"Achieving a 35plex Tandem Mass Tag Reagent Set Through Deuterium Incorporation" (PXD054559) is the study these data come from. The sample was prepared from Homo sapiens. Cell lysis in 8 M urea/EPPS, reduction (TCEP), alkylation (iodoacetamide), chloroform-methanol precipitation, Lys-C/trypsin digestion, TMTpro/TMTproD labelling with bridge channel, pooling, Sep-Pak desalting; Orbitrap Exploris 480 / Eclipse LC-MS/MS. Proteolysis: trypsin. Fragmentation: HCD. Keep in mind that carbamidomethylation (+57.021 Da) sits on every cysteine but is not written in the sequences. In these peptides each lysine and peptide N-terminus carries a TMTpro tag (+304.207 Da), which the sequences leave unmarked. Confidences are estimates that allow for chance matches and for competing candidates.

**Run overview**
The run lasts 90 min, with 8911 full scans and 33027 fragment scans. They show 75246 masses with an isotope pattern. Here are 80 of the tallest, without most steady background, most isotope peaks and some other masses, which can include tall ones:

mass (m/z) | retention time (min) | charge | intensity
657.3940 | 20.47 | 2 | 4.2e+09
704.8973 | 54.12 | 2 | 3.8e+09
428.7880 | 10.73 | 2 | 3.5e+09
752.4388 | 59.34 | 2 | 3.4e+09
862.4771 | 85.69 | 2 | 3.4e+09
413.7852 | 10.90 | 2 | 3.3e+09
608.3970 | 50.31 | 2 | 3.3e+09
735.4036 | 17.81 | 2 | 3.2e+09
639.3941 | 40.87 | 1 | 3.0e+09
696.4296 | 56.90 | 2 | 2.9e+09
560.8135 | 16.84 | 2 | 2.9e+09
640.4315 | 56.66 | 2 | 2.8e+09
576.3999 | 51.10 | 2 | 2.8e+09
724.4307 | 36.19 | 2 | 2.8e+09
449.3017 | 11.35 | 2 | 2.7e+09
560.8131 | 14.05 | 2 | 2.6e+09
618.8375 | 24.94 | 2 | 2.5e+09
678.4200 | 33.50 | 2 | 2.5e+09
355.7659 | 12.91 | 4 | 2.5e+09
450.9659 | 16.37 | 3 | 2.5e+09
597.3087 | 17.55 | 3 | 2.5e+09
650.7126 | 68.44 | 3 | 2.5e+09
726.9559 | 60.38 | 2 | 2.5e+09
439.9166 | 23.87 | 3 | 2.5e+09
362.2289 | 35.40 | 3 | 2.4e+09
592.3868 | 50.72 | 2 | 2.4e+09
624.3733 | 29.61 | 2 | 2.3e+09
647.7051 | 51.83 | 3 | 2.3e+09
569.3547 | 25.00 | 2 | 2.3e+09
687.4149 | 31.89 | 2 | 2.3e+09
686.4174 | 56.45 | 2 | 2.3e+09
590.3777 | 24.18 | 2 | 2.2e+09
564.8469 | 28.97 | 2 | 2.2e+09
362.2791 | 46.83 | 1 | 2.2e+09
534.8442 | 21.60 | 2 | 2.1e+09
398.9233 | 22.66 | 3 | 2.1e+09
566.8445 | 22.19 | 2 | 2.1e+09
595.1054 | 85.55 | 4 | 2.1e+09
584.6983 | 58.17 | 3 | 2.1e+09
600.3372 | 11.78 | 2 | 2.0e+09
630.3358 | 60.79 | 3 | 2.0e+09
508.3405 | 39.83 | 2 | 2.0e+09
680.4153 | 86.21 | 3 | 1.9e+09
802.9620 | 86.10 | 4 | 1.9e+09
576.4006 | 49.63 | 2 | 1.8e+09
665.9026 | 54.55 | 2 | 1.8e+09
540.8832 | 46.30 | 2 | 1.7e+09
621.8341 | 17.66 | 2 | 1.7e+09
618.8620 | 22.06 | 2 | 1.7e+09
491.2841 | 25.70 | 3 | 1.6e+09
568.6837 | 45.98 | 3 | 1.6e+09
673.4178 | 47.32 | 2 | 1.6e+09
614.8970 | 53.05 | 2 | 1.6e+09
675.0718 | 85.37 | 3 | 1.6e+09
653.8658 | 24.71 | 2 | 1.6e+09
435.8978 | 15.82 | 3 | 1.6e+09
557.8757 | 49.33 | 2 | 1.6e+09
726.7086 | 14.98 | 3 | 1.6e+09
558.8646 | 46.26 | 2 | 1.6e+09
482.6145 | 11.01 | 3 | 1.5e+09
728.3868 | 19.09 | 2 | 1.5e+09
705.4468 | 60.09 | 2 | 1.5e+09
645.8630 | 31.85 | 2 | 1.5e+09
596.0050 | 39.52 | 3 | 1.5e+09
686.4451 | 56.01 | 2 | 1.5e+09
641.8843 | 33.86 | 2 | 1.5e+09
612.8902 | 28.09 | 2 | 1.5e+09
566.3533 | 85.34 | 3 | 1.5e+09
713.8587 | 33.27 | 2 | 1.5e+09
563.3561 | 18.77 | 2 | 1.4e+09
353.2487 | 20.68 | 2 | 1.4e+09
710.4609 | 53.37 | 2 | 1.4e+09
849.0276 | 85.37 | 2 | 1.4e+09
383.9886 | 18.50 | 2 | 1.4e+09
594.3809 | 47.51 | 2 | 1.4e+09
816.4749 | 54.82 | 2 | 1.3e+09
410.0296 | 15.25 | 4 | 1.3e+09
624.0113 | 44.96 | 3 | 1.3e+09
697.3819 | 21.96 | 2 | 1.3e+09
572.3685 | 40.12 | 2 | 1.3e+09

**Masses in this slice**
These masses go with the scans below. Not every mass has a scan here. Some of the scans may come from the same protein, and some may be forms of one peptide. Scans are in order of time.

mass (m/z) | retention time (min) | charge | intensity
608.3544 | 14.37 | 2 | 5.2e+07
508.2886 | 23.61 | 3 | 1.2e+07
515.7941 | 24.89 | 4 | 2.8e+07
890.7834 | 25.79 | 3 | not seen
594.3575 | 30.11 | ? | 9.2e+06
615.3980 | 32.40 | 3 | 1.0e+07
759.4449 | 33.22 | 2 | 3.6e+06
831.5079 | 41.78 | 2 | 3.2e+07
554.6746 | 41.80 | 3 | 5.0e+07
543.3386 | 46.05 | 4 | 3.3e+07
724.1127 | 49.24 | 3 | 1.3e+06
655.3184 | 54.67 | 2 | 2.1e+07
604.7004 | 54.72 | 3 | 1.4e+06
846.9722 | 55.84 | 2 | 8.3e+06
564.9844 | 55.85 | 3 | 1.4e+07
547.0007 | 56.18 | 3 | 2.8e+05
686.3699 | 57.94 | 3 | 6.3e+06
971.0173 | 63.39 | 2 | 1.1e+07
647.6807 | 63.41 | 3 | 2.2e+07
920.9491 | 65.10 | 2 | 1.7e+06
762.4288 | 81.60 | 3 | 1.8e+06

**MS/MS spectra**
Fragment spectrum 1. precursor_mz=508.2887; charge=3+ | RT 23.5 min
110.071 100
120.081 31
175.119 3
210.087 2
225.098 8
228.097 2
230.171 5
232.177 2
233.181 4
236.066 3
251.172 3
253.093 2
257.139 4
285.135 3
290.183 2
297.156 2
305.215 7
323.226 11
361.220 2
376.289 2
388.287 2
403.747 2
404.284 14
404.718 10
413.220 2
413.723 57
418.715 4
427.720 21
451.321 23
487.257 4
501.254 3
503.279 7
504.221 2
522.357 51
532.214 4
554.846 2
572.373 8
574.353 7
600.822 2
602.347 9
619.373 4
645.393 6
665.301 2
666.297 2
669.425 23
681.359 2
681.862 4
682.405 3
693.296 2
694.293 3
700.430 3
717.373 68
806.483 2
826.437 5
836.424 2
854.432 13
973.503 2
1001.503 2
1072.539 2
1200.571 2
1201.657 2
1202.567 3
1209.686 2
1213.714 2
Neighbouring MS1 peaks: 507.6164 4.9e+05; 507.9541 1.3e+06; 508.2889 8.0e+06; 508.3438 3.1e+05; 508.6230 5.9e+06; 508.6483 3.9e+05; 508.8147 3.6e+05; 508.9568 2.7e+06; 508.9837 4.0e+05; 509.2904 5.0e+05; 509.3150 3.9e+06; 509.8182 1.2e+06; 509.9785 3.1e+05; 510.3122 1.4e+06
Matched peaks: y1 +K 451.321, y2 +A 522.357, y3 +F 669.425, y4 +H 806.483, y4^2 403.747, b2 +Q[Ammonia-loss]S 503.279, b3 +V 602.347, b4 +D 717.373, b5 +H 854.432, b5^2 427.720, b6 +F 1001.503, b6^2 501.254, b7 +A 1072.539, b5-18 836.424, b5-18^2 418.715, a3 574.353, a5 826.437, a6 973.503, int(DH-28) 225.098, int(DH) 253.093, int(HF-28) 257.139, int(HF) 285.135, H immonium 110.071, F immonium 120.081, tag ion 305.215
Assignment: Q[Ammonia-loss]SVDHFAK (medium)

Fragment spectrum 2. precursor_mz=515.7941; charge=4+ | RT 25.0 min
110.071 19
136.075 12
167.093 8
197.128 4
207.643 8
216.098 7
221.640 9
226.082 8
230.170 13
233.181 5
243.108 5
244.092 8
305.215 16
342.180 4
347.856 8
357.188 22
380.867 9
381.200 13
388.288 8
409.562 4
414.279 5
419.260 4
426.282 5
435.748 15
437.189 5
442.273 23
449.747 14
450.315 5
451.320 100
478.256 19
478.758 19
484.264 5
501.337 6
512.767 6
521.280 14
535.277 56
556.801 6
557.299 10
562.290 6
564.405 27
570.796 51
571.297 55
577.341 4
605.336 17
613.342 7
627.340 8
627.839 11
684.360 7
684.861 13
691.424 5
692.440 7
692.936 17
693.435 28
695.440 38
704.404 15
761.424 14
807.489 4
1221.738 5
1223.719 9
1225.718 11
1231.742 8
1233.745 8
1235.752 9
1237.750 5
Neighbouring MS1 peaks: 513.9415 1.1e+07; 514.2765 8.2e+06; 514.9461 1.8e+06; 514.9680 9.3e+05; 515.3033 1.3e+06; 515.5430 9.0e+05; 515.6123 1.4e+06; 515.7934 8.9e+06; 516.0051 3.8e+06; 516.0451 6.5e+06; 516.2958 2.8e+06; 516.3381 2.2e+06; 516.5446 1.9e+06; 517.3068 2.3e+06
Matched peaks: y1 +K 451.320, y2 +L 564.405, y4 +NE 807.489, b1 +H 442.273, b1^2 221.640, b2 +Y 605.336, b3 +V 704.404, b4 +G 761.424, b5^2 +H 449.747, b6^2 +G 478.256, b7^2 +N 535.277, b7^3 357.188, b8^2 +A 570.796, b8^3 380.867, b9^2 +I 627.340, b10^2 +N 684.360, a1 414.279, a2 577.341, int(NE-28) 216.098, int(NE-18) 226.082, int(GNA) 243.108, int(NE) 244.092, H immonium 110.071, Y immonium 136.075, tag ion 305.215, b6^2 13C 478.758, b8^2 13C 571.297, b9^2 13C 627.839
Assignment: HYVGHGNAINELK (high)

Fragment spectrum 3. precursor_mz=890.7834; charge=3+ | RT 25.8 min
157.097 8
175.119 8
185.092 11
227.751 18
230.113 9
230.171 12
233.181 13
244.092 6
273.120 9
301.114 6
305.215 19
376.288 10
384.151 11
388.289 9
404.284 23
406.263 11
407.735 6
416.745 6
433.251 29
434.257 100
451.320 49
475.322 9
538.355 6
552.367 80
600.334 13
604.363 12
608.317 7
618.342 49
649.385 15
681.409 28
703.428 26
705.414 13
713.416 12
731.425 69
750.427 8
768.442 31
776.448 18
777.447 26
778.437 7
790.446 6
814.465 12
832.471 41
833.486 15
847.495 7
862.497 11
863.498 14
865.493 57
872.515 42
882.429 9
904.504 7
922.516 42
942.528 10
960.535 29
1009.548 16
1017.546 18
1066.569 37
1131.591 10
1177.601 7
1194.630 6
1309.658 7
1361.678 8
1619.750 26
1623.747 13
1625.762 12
Matched peaks: y1 +K 451.320, y2 +T 552.367, y3 +E 681.409, y4 +S 768.442, y5 +P 865.493, y5^2 433.251, y6 +G 922.516, y7 +S 1009.548, y8 +G 1066.569, y9 +Q 1194.630, y10 +D 1309.658, b1 +E 434.257, b3 +PS 618.342, b4 +I 731.425, b5 +T 832.471, b6 +Q 960.535, b7 +G 1017.546, b8 +N 1131.591, b10 +TE 1361.678, y4-18 750.427, y6-18 904.504, y9-17 1177.601, b3-18 600.334, b4-18 713.416, b5-18 814.465, b6-18 942.528, a1 406.263, a4 703.428, int(PS-28) 157.097, int(PS) 185.092, int(TQ) 230.113, int(DQ) 244.092, int(GNT) 273.120, int(DQG) 301.114, tag ion 305.215
Assignment: EPSITQGNTEDQGSGPSETK (high)

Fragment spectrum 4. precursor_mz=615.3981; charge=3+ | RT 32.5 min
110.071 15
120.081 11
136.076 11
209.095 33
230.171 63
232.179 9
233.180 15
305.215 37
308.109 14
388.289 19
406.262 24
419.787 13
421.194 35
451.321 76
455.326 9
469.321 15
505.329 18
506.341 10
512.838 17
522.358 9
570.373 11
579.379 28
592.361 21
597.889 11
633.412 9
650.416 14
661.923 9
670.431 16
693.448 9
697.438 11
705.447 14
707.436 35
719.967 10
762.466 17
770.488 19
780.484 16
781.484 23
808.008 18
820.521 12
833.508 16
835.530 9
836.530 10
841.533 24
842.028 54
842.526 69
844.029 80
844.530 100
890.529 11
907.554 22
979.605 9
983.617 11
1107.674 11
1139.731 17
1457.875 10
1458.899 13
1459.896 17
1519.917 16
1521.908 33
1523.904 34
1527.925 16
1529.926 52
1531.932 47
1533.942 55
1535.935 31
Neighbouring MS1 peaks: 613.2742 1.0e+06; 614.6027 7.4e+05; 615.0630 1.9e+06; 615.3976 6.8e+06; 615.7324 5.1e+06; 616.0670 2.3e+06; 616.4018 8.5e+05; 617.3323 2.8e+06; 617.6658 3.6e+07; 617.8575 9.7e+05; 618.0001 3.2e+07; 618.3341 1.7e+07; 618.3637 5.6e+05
Matched peaks: y1 +K 451.321, y2 +A 522.358, y4^2 +GK 506.341, y5 +Q 1139.731, y5^2 570.373, b3 +MIR 705.447, b4 +Q 833.508, b5 +G 890.529, b6^2 +K 661.923, b7^2 +A 697.438, y2-17 505.329, y3-17^2 469.321, tag ion 305.215
Assignment: MIRQGKAK (low)

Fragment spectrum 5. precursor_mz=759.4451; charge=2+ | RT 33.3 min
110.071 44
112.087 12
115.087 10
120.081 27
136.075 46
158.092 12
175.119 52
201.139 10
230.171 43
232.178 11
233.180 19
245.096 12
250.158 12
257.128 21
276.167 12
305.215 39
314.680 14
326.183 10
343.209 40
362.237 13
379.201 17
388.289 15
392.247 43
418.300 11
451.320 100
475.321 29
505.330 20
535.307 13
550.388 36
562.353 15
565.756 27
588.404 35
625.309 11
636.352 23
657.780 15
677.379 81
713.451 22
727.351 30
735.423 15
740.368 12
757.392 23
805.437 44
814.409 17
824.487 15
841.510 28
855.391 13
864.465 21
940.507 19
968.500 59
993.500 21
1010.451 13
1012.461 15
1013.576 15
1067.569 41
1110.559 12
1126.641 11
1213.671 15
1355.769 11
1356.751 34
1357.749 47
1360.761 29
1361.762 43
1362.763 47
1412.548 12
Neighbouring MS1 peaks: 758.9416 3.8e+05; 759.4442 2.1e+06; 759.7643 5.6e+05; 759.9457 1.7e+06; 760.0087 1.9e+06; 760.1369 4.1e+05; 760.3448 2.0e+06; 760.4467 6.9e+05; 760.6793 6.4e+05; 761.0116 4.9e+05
Matched peaks: y1 +K 451.320, y2 +V 550.388, y3 +Y 713.451, y4 +Q 841.510, y7 +LGD 1126.641, b1 +S 392.247, b2 +L 505.330, b3 +G 562.353, b4 +D 677.379, b5 +Q 805.437, b6 +Y 968.500, b7 +V 1067.569, y4-17 824.487, a6 940.507, Y immonium 136.075, tag ion 305.215
Assignment: SLGDQYVK (high)

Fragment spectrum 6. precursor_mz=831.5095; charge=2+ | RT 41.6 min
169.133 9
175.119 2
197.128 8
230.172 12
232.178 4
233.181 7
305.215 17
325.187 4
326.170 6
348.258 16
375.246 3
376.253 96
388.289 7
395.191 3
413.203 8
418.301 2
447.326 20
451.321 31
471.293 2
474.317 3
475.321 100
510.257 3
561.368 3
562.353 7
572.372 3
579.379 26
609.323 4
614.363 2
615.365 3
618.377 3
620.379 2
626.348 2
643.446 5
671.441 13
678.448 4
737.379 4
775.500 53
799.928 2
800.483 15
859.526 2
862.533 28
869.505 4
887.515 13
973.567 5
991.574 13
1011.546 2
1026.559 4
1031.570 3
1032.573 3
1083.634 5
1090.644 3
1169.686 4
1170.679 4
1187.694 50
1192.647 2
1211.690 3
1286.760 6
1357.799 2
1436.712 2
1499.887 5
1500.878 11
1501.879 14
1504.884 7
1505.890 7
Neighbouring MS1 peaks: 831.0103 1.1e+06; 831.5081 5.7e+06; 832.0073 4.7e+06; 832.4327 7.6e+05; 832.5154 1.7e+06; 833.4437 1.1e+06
Matched peaks: y1 +K 451.321, y2 +Q 579.379, y3 +V 678.448, y4 +P 775.500, y5 +S 862.533, y6 +E 991.574, y7 +V 1090.644, y8 +P 1187.694, y9 +V 1286.760, b1 +A 376.253, b2 +V 475.321, b3 +P 572.372, b4 +V 671.441, b5 +E 800.483, b6 +S 887.515, b8 +PV 1083.634, b9 +Q 1211.690, y2-18 561.368, y2-17 562.353, y6-18 973.567, y8-18 1169.686, y8-17 1170.679, b6-18 869.505, a1 348.258, a2 447.326, a4 643.446, a6 859.526, int(VP-28) 169.133, int(VP) 197.128, int(PVQ) 325.187, int(PVE) 326.170, int(PVES) 413.203, int(PVESP) 510.257, int(PVESPV) 609.323, tag ion 305.215
Assignment: AVPVESPVQK (high)

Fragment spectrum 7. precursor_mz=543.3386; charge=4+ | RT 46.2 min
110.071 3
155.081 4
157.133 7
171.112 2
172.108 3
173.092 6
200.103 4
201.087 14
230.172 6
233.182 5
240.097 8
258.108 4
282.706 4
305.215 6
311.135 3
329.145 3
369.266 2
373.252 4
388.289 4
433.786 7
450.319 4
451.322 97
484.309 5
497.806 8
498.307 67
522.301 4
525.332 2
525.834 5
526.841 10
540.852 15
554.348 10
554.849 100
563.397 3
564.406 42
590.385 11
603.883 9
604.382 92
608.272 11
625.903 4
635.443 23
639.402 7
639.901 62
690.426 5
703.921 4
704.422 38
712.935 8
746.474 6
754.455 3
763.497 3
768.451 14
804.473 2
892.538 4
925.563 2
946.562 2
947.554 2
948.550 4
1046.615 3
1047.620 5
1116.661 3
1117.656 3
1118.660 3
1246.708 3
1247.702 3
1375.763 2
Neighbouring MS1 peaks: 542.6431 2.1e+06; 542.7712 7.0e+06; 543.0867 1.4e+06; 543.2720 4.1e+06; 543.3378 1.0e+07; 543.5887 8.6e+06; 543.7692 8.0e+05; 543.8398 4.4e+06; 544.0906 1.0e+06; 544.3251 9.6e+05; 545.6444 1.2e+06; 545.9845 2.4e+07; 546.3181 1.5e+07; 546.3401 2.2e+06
Matched peaks: y1 +K 451.322, y2 +L 564.406, y2^2 282.706, y3 +A 635.443, y4 +Q 763.497, y5 +E 892.538, b1^2 +K 369.266, b2^2 +E 433.786, b3^2 +E 498.307, b4^2 +L 554.849, b5^2 +V 604.382, b6^2 +A 639.901, b7^2 +E 704.422, b8^2 +Q 768.451, y4-17 746.474, y6-17 946.562, int(VA) 171.112, int(QA-28) 172.108, int(AE-28) 173.092, int(QA) 200.103, int(AE) 201.087, int(EQ-18) 240.097, int(EQ) 258.108, int(AEQ-18) 311.135, int(AEQ) 329.145, tag ion 305.215
Assignment: KEELVAEQALK (low) or KEELVAEQAIK (low)
The I/L forms fit the peaks equally well.

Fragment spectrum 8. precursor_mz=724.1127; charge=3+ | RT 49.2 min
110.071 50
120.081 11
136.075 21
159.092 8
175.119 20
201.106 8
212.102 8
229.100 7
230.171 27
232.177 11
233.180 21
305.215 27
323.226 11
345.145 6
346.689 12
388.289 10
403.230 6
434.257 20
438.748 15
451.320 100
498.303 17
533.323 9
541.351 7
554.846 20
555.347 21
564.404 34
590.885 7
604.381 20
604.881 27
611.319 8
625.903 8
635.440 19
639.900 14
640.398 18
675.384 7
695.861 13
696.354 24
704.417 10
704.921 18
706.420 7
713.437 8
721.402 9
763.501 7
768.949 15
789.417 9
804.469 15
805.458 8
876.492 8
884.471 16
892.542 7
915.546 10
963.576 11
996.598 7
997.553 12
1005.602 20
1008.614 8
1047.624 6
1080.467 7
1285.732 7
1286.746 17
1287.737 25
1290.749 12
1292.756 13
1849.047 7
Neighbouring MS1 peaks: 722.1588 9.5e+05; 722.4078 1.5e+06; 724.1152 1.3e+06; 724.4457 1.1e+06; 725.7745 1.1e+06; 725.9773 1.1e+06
Matched peaks: y1 +K 451.320, y2 +L 564.404, y3 +A 635.440, y4 +Q 763.501, y5 +E 892.542, y6 +A 963.576, b3^2 +KEE 498.303, b4^2 +L 554.846, b5^2 +V 604.381, b6^2 +A 639.900, b7^2 +E 704.417, y9-17 1287.737, tag ion 305.215, b4^2 13C 555.347, b5^2 13C 604.881, b6^2 13C 640.398
Assignment: KEELVAEQALK (low) or KEELVAEQAIK (low)
The I/L forms fit the peaks equally well.

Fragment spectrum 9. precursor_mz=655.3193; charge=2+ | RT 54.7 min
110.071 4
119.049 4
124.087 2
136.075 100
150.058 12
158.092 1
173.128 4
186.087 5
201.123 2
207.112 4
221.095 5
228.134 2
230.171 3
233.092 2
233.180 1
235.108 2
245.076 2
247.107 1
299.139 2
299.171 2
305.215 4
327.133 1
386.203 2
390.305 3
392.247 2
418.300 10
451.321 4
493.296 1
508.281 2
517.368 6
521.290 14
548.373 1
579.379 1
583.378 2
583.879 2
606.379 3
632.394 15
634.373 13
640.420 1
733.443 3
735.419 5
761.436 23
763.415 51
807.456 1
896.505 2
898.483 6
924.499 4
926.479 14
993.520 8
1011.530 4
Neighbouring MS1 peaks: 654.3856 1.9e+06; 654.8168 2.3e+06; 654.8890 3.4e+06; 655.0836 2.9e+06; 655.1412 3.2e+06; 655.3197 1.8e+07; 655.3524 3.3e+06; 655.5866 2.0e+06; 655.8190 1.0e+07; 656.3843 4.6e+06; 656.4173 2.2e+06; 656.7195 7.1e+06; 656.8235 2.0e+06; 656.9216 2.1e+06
Matched peaks: y1 +M 150.058, y2 +A 221.095, b1 +S 392.247, b2 +E 521.290, b3 +I 634.373, b4 +E 763.415, b5 +Y 926.479, a2 493.296, a3 606.379, a4 735.419, a5 898.483, int(YA-28) 207.112, int(YA) 235.108, int(YY-28) 299.139, int(YY) 327.133, Y immonium 136.075, tag ion 305.215
Assignment: SEIEYYAM (high)

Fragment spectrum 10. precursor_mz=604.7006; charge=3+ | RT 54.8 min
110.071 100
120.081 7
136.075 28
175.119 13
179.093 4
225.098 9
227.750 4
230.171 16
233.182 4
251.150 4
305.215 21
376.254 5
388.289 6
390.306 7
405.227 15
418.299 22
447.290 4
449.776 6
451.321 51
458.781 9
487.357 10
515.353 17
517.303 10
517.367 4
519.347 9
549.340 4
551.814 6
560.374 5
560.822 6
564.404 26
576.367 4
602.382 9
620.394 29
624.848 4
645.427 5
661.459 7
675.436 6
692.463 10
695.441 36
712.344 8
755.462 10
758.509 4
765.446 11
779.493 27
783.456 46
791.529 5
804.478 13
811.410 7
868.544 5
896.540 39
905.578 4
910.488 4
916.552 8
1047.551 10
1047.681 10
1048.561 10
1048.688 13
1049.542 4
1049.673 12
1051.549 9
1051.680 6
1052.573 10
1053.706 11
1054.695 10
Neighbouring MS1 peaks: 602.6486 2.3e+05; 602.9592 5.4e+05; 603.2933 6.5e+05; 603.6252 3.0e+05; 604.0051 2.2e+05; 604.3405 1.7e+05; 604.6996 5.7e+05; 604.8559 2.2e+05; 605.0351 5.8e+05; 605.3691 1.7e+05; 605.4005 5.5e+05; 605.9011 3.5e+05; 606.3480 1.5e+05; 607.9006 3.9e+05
Matched peaks: y1 +K 451.321, y2 +L 564.404, y3 +Q 692.463, y4 +S 779.493, y5 +H 916.552, y5^2 458.781, b1 +L 418.299, b2 +T 519.347, b3 +T 620.394, b4 +Y 783.456, b5 +L 896.540, b6^2 +H 517.303, b7^2 +S 560.822, b8^2 +Q 624.848, y3-17 675.436, y5-18^2 449.776, b3-18 602.382, b4-18 765.446, b7-18^2 551.814, a1 390.306, a4 755.462, a5 868.544, int(HS) 225.098, int(LH) 251.150, H immonium 110.071, Y immonium 136.075, tag ion 305.215
Assignment: LTTYLHSQLK (high)

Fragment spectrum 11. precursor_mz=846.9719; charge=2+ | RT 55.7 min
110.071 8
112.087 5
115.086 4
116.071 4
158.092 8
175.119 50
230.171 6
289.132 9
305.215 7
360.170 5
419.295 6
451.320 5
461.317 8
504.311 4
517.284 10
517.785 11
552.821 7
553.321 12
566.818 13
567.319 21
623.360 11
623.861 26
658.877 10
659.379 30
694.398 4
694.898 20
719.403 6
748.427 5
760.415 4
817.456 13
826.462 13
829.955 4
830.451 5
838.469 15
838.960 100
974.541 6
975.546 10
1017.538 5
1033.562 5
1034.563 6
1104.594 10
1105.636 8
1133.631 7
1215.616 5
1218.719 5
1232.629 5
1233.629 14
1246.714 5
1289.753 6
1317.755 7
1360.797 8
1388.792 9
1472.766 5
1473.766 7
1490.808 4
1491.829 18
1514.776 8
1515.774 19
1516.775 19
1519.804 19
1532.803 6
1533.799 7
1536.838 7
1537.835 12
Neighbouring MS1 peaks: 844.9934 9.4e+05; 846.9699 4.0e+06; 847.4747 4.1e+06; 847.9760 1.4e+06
Matched peaks: y1 +R 175.119, y9 974.541, y11 +EE 1232.629, b1 +R 461.317, b3 +EE 719.403, b6 +LSN 1033.562, b6^2 517.284, b7^2 +V 566.818, b8^2 +L 623.360, b9^2 +A 658.877, b10^2 +A 694.398, y1-17 158.092, y2-17 289.132, y3-17 360.170, y11-17 1215.616, precursor-17^2 838.469, R-17 immonium 112.087, tag ion 305.215, b6^2 13C 517.785, b6 13C 1034.563
Assignment: REELSNVLAAMR (high)

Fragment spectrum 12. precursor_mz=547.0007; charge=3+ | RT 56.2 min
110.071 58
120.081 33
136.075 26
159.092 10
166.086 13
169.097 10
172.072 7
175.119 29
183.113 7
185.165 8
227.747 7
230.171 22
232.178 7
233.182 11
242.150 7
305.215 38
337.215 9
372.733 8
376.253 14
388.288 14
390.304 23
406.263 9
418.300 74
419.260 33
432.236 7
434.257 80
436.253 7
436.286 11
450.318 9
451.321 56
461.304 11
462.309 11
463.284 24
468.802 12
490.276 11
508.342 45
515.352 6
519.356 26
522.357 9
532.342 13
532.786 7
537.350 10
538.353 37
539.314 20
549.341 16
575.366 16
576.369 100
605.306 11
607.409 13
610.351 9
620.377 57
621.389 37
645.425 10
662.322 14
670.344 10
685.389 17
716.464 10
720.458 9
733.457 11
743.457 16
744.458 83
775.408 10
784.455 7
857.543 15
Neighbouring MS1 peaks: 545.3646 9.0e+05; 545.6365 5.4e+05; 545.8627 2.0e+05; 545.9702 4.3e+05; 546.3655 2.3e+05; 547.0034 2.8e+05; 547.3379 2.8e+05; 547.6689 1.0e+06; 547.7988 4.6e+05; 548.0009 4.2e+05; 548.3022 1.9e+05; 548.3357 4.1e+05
Matched peaks: y1 +K 451.321, y2 +G 508.342, y3 +V 607.409, b1 +M 436.253, b2 +L 549.341, b3 +A 620.377, b4 +L 733.457, tag ion 305.215
Assignment: MLALGNQVGK (high)
Likely also present: AYAQQLTEWAR, charge 3, m/z 547.63; its peaks: y1 175.119, y3 432.236, b2 539.314, b3 610.351, y5 662.322, y6 775.408

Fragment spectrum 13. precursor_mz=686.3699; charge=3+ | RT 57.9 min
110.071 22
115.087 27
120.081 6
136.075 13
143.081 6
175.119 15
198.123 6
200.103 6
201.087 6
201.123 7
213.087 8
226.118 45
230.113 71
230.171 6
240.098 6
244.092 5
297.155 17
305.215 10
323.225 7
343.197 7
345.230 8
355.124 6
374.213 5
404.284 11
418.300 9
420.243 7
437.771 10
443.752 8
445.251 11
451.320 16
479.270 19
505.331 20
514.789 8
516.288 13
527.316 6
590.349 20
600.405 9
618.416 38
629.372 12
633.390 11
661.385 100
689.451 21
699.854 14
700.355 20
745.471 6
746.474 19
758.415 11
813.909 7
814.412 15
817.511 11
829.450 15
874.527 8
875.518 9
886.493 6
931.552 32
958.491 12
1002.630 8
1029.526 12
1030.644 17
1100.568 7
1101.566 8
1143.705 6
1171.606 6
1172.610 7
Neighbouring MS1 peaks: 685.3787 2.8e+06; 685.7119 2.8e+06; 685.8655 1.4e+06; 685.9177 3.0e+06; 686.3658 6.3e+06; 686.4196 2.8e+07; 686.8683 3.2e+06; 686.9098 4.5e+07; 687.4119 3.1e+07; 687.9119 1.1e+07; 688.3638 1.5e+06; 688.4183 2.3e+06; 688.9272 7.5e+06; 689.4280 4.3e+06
Matched peaks: y1 +R 175.119, y3 +AQ 374.213, y4 +A 445.251, y5 +A 516.288, y6 +L 629.372, y7 +E 758.415, y8 +A 829.450, y9 +E 958.491, y10 +A 1029.526, y11 +A 1100.568, y12 +A 1171.606, b1 +D 420.243, b3 +LG 590.349, b4 +A 661.385, b6 +PQ 886.493, a2 505.331, a4 633.390, int(GAP) 226.118, int(APQ) 297.155, tag ion 305.215, y11 13C 1101.566, y12 13C 1172.610
Assignment: DLGAPQAAAEAELAAAQR (high)

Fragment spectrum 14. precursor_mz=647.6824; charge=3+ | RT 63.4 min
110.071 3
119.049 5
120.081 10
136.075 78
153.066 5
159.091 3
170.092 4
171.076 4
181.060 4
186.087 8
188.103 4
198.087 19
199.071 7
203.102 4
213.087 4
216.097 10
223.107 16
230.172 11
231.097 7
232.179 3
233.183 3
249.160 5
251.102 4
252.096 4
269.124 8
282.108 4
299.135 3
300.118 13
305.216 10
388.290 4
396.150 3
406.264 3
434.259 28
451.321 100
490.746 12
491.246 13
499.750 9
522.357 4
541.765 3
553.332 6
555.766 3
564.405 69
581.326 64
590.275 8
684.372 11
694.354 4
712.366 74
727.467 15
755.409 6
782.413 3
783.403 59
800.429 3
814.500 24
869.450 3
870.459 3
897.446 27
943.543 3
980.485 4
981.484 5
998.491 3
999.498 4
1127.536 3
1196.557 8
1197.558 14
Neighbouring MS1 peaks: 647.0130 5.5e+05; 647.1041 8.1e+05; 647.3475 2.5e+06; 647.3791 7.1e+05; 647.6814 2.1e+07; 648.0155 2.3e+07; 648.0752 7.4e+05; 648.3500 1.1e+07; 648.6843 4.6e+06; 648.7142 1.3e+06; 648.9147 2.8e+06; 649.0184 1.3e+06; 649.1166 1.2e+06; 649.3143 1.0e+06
Matched peaks: y1 +K 451.321, y2 +L 564.405, y3 +Y 727.467, y4 +S 814.500, y5 +E 943.543, b1 +E 434.259, b2 +F 581.326, b3 +M 712.366, b4 +A 783.403, b5 +N 897.446, b6 +T 998.491, b7 +E 1127.536, b3-18 694.354, b6-18 980.485, b8-18 1196.557, a1 406.264, a2 553.332, a3 684.372, a4 755.409, a5 869.450, int(AN) 186.087, int(NT-28) 188.103, int(NT-18) 198.087, int(TE-28) 203.102, int(TE-18) 213.087, int(NT) 216.097, int(SY-28) 223.107, int(TE) 231.097, int(SY) 251.102, F immonium 120.081, Y immonium 136.075, tag ion 305.216, a5 13C 870.459, b6-18 13C 981.484, b6 13C 999.498
Assignment: EFMANTESYLK (high)

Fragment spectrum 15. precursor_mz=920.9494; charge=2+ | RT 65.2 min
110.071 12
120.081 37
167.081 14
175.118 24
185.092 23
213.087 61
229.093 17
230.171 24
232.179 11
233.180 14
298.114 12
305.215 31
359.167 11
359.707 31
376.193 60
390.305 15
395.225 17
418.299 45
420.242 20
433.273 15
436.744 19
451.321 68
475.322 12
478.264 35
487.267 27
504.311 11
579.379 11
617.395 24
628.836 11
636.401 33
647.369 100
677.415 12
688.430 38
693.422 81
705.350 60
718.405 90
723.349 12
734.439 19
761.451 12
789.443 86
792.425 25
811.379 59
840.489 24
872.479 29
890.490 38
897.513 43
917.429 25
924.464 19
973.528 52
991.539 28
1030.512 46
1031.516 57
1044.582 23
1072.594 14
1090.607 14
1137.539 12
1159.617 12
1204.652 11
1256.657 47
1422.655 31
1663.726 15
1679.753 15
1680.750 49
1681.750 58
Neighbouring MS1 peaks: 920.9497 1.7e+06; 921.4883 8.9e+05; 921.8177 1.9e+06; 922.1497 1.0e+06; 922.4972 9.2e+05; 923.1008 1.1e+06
Matched peaks: y1 +R 175.118, y3 +NS 376.193, y6 +LTD 705.350, y8 +PD 917.429, y9 +I 1030.512, b1 +D 420.242, b4 +EFD 811.379, b5 +I 924.464, y3-17 359.167, F immonium 120.081, tag ion 305.215, y9 13C 1031.516
Assignment: DEFDIPDLTDNSR (high)
Likely also present: IGGDAATTVNNSTPDFGFGGQK, charge 3, m/z 921.48; its peaks: y1 451.321, b2 475.322, y2 579.379, y3 636.401, b4 647.369, y4 693.422, b5 718.405, b6 789.443, y5 840.489, b7 890.490, y6 897.513, b8 991.539, y7 1044.582, b9 1090.607, b10 1204.652, y9 1256.657

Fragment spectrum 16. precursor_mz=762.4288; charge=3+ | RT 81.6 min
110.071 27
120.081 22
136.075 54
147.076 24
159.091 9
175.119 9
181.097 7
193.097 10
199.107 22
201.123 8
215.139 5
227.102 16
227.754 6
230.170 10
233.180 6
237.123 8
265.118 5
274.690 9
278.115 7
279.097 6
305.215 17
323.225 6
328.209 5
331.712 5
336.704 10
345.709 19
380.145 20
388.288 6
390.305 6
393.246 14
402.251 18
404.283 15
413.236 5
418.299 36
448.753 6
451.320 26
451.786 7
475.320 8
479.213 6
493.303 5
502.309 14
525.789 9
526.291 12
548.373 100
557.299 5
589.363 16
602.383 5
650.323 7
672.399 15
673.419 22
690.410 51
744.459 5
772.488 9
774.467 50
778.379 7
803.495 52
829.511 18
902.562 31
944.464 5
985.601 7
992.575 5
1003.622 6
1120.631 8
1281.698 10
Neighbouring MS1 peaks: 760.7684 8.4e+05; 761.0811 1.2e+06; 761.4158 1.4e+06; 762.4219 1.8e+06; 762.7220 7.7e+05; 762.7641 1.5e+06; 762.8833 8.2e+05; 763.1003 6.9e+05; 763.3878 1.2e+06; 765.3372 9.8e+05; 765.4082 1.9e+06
Matched peaks: y1 +K 451.320, y2 +P 548.373, y2^2 274.690, y4 +PE 774.467, b2 +GI 475.320, b3 +N 589.363, b4 +T 690.410, b5 +L 803.495, b6 +V 902.562, b9 +TYD 1281.698, b4-18 672.399, b7-18 985.601, int(PE-28) 199.107, int(VT) 201.123, int(TL) 215.139, int(PE) 227.102, int(TY-28) 237.123, int(TY) 265.118, int(YD) 279.097, int(TYD) 380.145, int(VTYD) 479.213, Y immonium 136.075, tag ion 305.215
Assignment: GINTLVTYDMVPEPK (high)

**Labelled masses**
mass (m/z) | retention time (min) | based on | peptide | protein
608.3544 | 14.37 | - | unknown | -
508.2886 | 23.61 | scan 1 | Q[Ammonia-loss]SVDHFAK (uncertain) | BZW2, if the peptide is right
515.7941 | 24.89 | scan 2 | HYVGHGNAINELK | EED
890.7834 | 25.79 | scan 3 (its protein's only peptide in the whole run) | EPSITQGNTEDQGSGPSETK | COG2 (rests on one peptide)
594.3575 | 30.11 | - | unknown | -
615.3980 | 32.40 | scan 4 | MIRQGKAK (only a guess) | RPL30, if the peptide is right
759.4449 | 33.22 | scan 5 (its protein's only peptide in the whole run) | SLGDQYVK | SDHAF3 (rests on one peptide)
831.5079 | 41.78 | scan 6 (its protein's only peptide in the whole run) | AVPVESPVQK | SLC35B2 (rests on one peptide)
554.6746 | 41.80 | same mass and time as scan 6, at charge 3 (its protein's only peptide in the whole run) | AVPVESPVQK | SLC35B2 (rests on one peptide)
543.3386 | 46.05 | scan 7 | KEELVAEQALK (I or L uncertain) | BZW2 (or a close relative)
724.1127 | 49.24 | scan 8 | KEELVAEQALK (I or L uncertain) | BZW2 (or a close relative)
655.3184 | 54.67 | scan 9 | SEIEYYAM | RPL30
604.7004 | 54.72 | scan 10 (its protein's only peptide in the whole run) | LTTYLHSQLK | WWC2 (rests on one peptide)
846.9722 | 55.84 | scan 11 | REELSNVLAAMR | RPL36
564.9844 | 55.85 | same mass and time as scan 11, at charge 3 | REELSNVLAAMR | RPL36
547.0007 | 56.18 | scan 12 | MLALGNQVGK | EED
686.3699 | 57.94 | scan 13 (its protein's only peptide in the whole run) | DLGAPQAAAEAELAAAQR | LAMA5 (rests on one peptide)
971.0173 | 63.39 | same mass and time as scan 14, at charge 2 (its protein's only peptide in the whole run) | EFMANTESYLK | GINS4 (rests on one peptide)
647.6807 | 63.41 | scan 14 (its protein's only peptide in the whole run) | EFMANTESYLK | GINS4 (rests on one peptide)
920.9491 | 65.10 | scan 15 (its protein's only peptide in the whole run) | DEFDIPDLTDNSR | CDC42BPG (rests on one peptide)
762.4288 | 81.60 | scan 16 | GINTLVTYDMVPEPK | COX5A

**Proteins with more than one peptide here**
- Scans 2 and 12: 2 peptides of Polycomb protein EED (EED, O75530). These scans cover residues 185-197 and 376-385 of its 441 residues.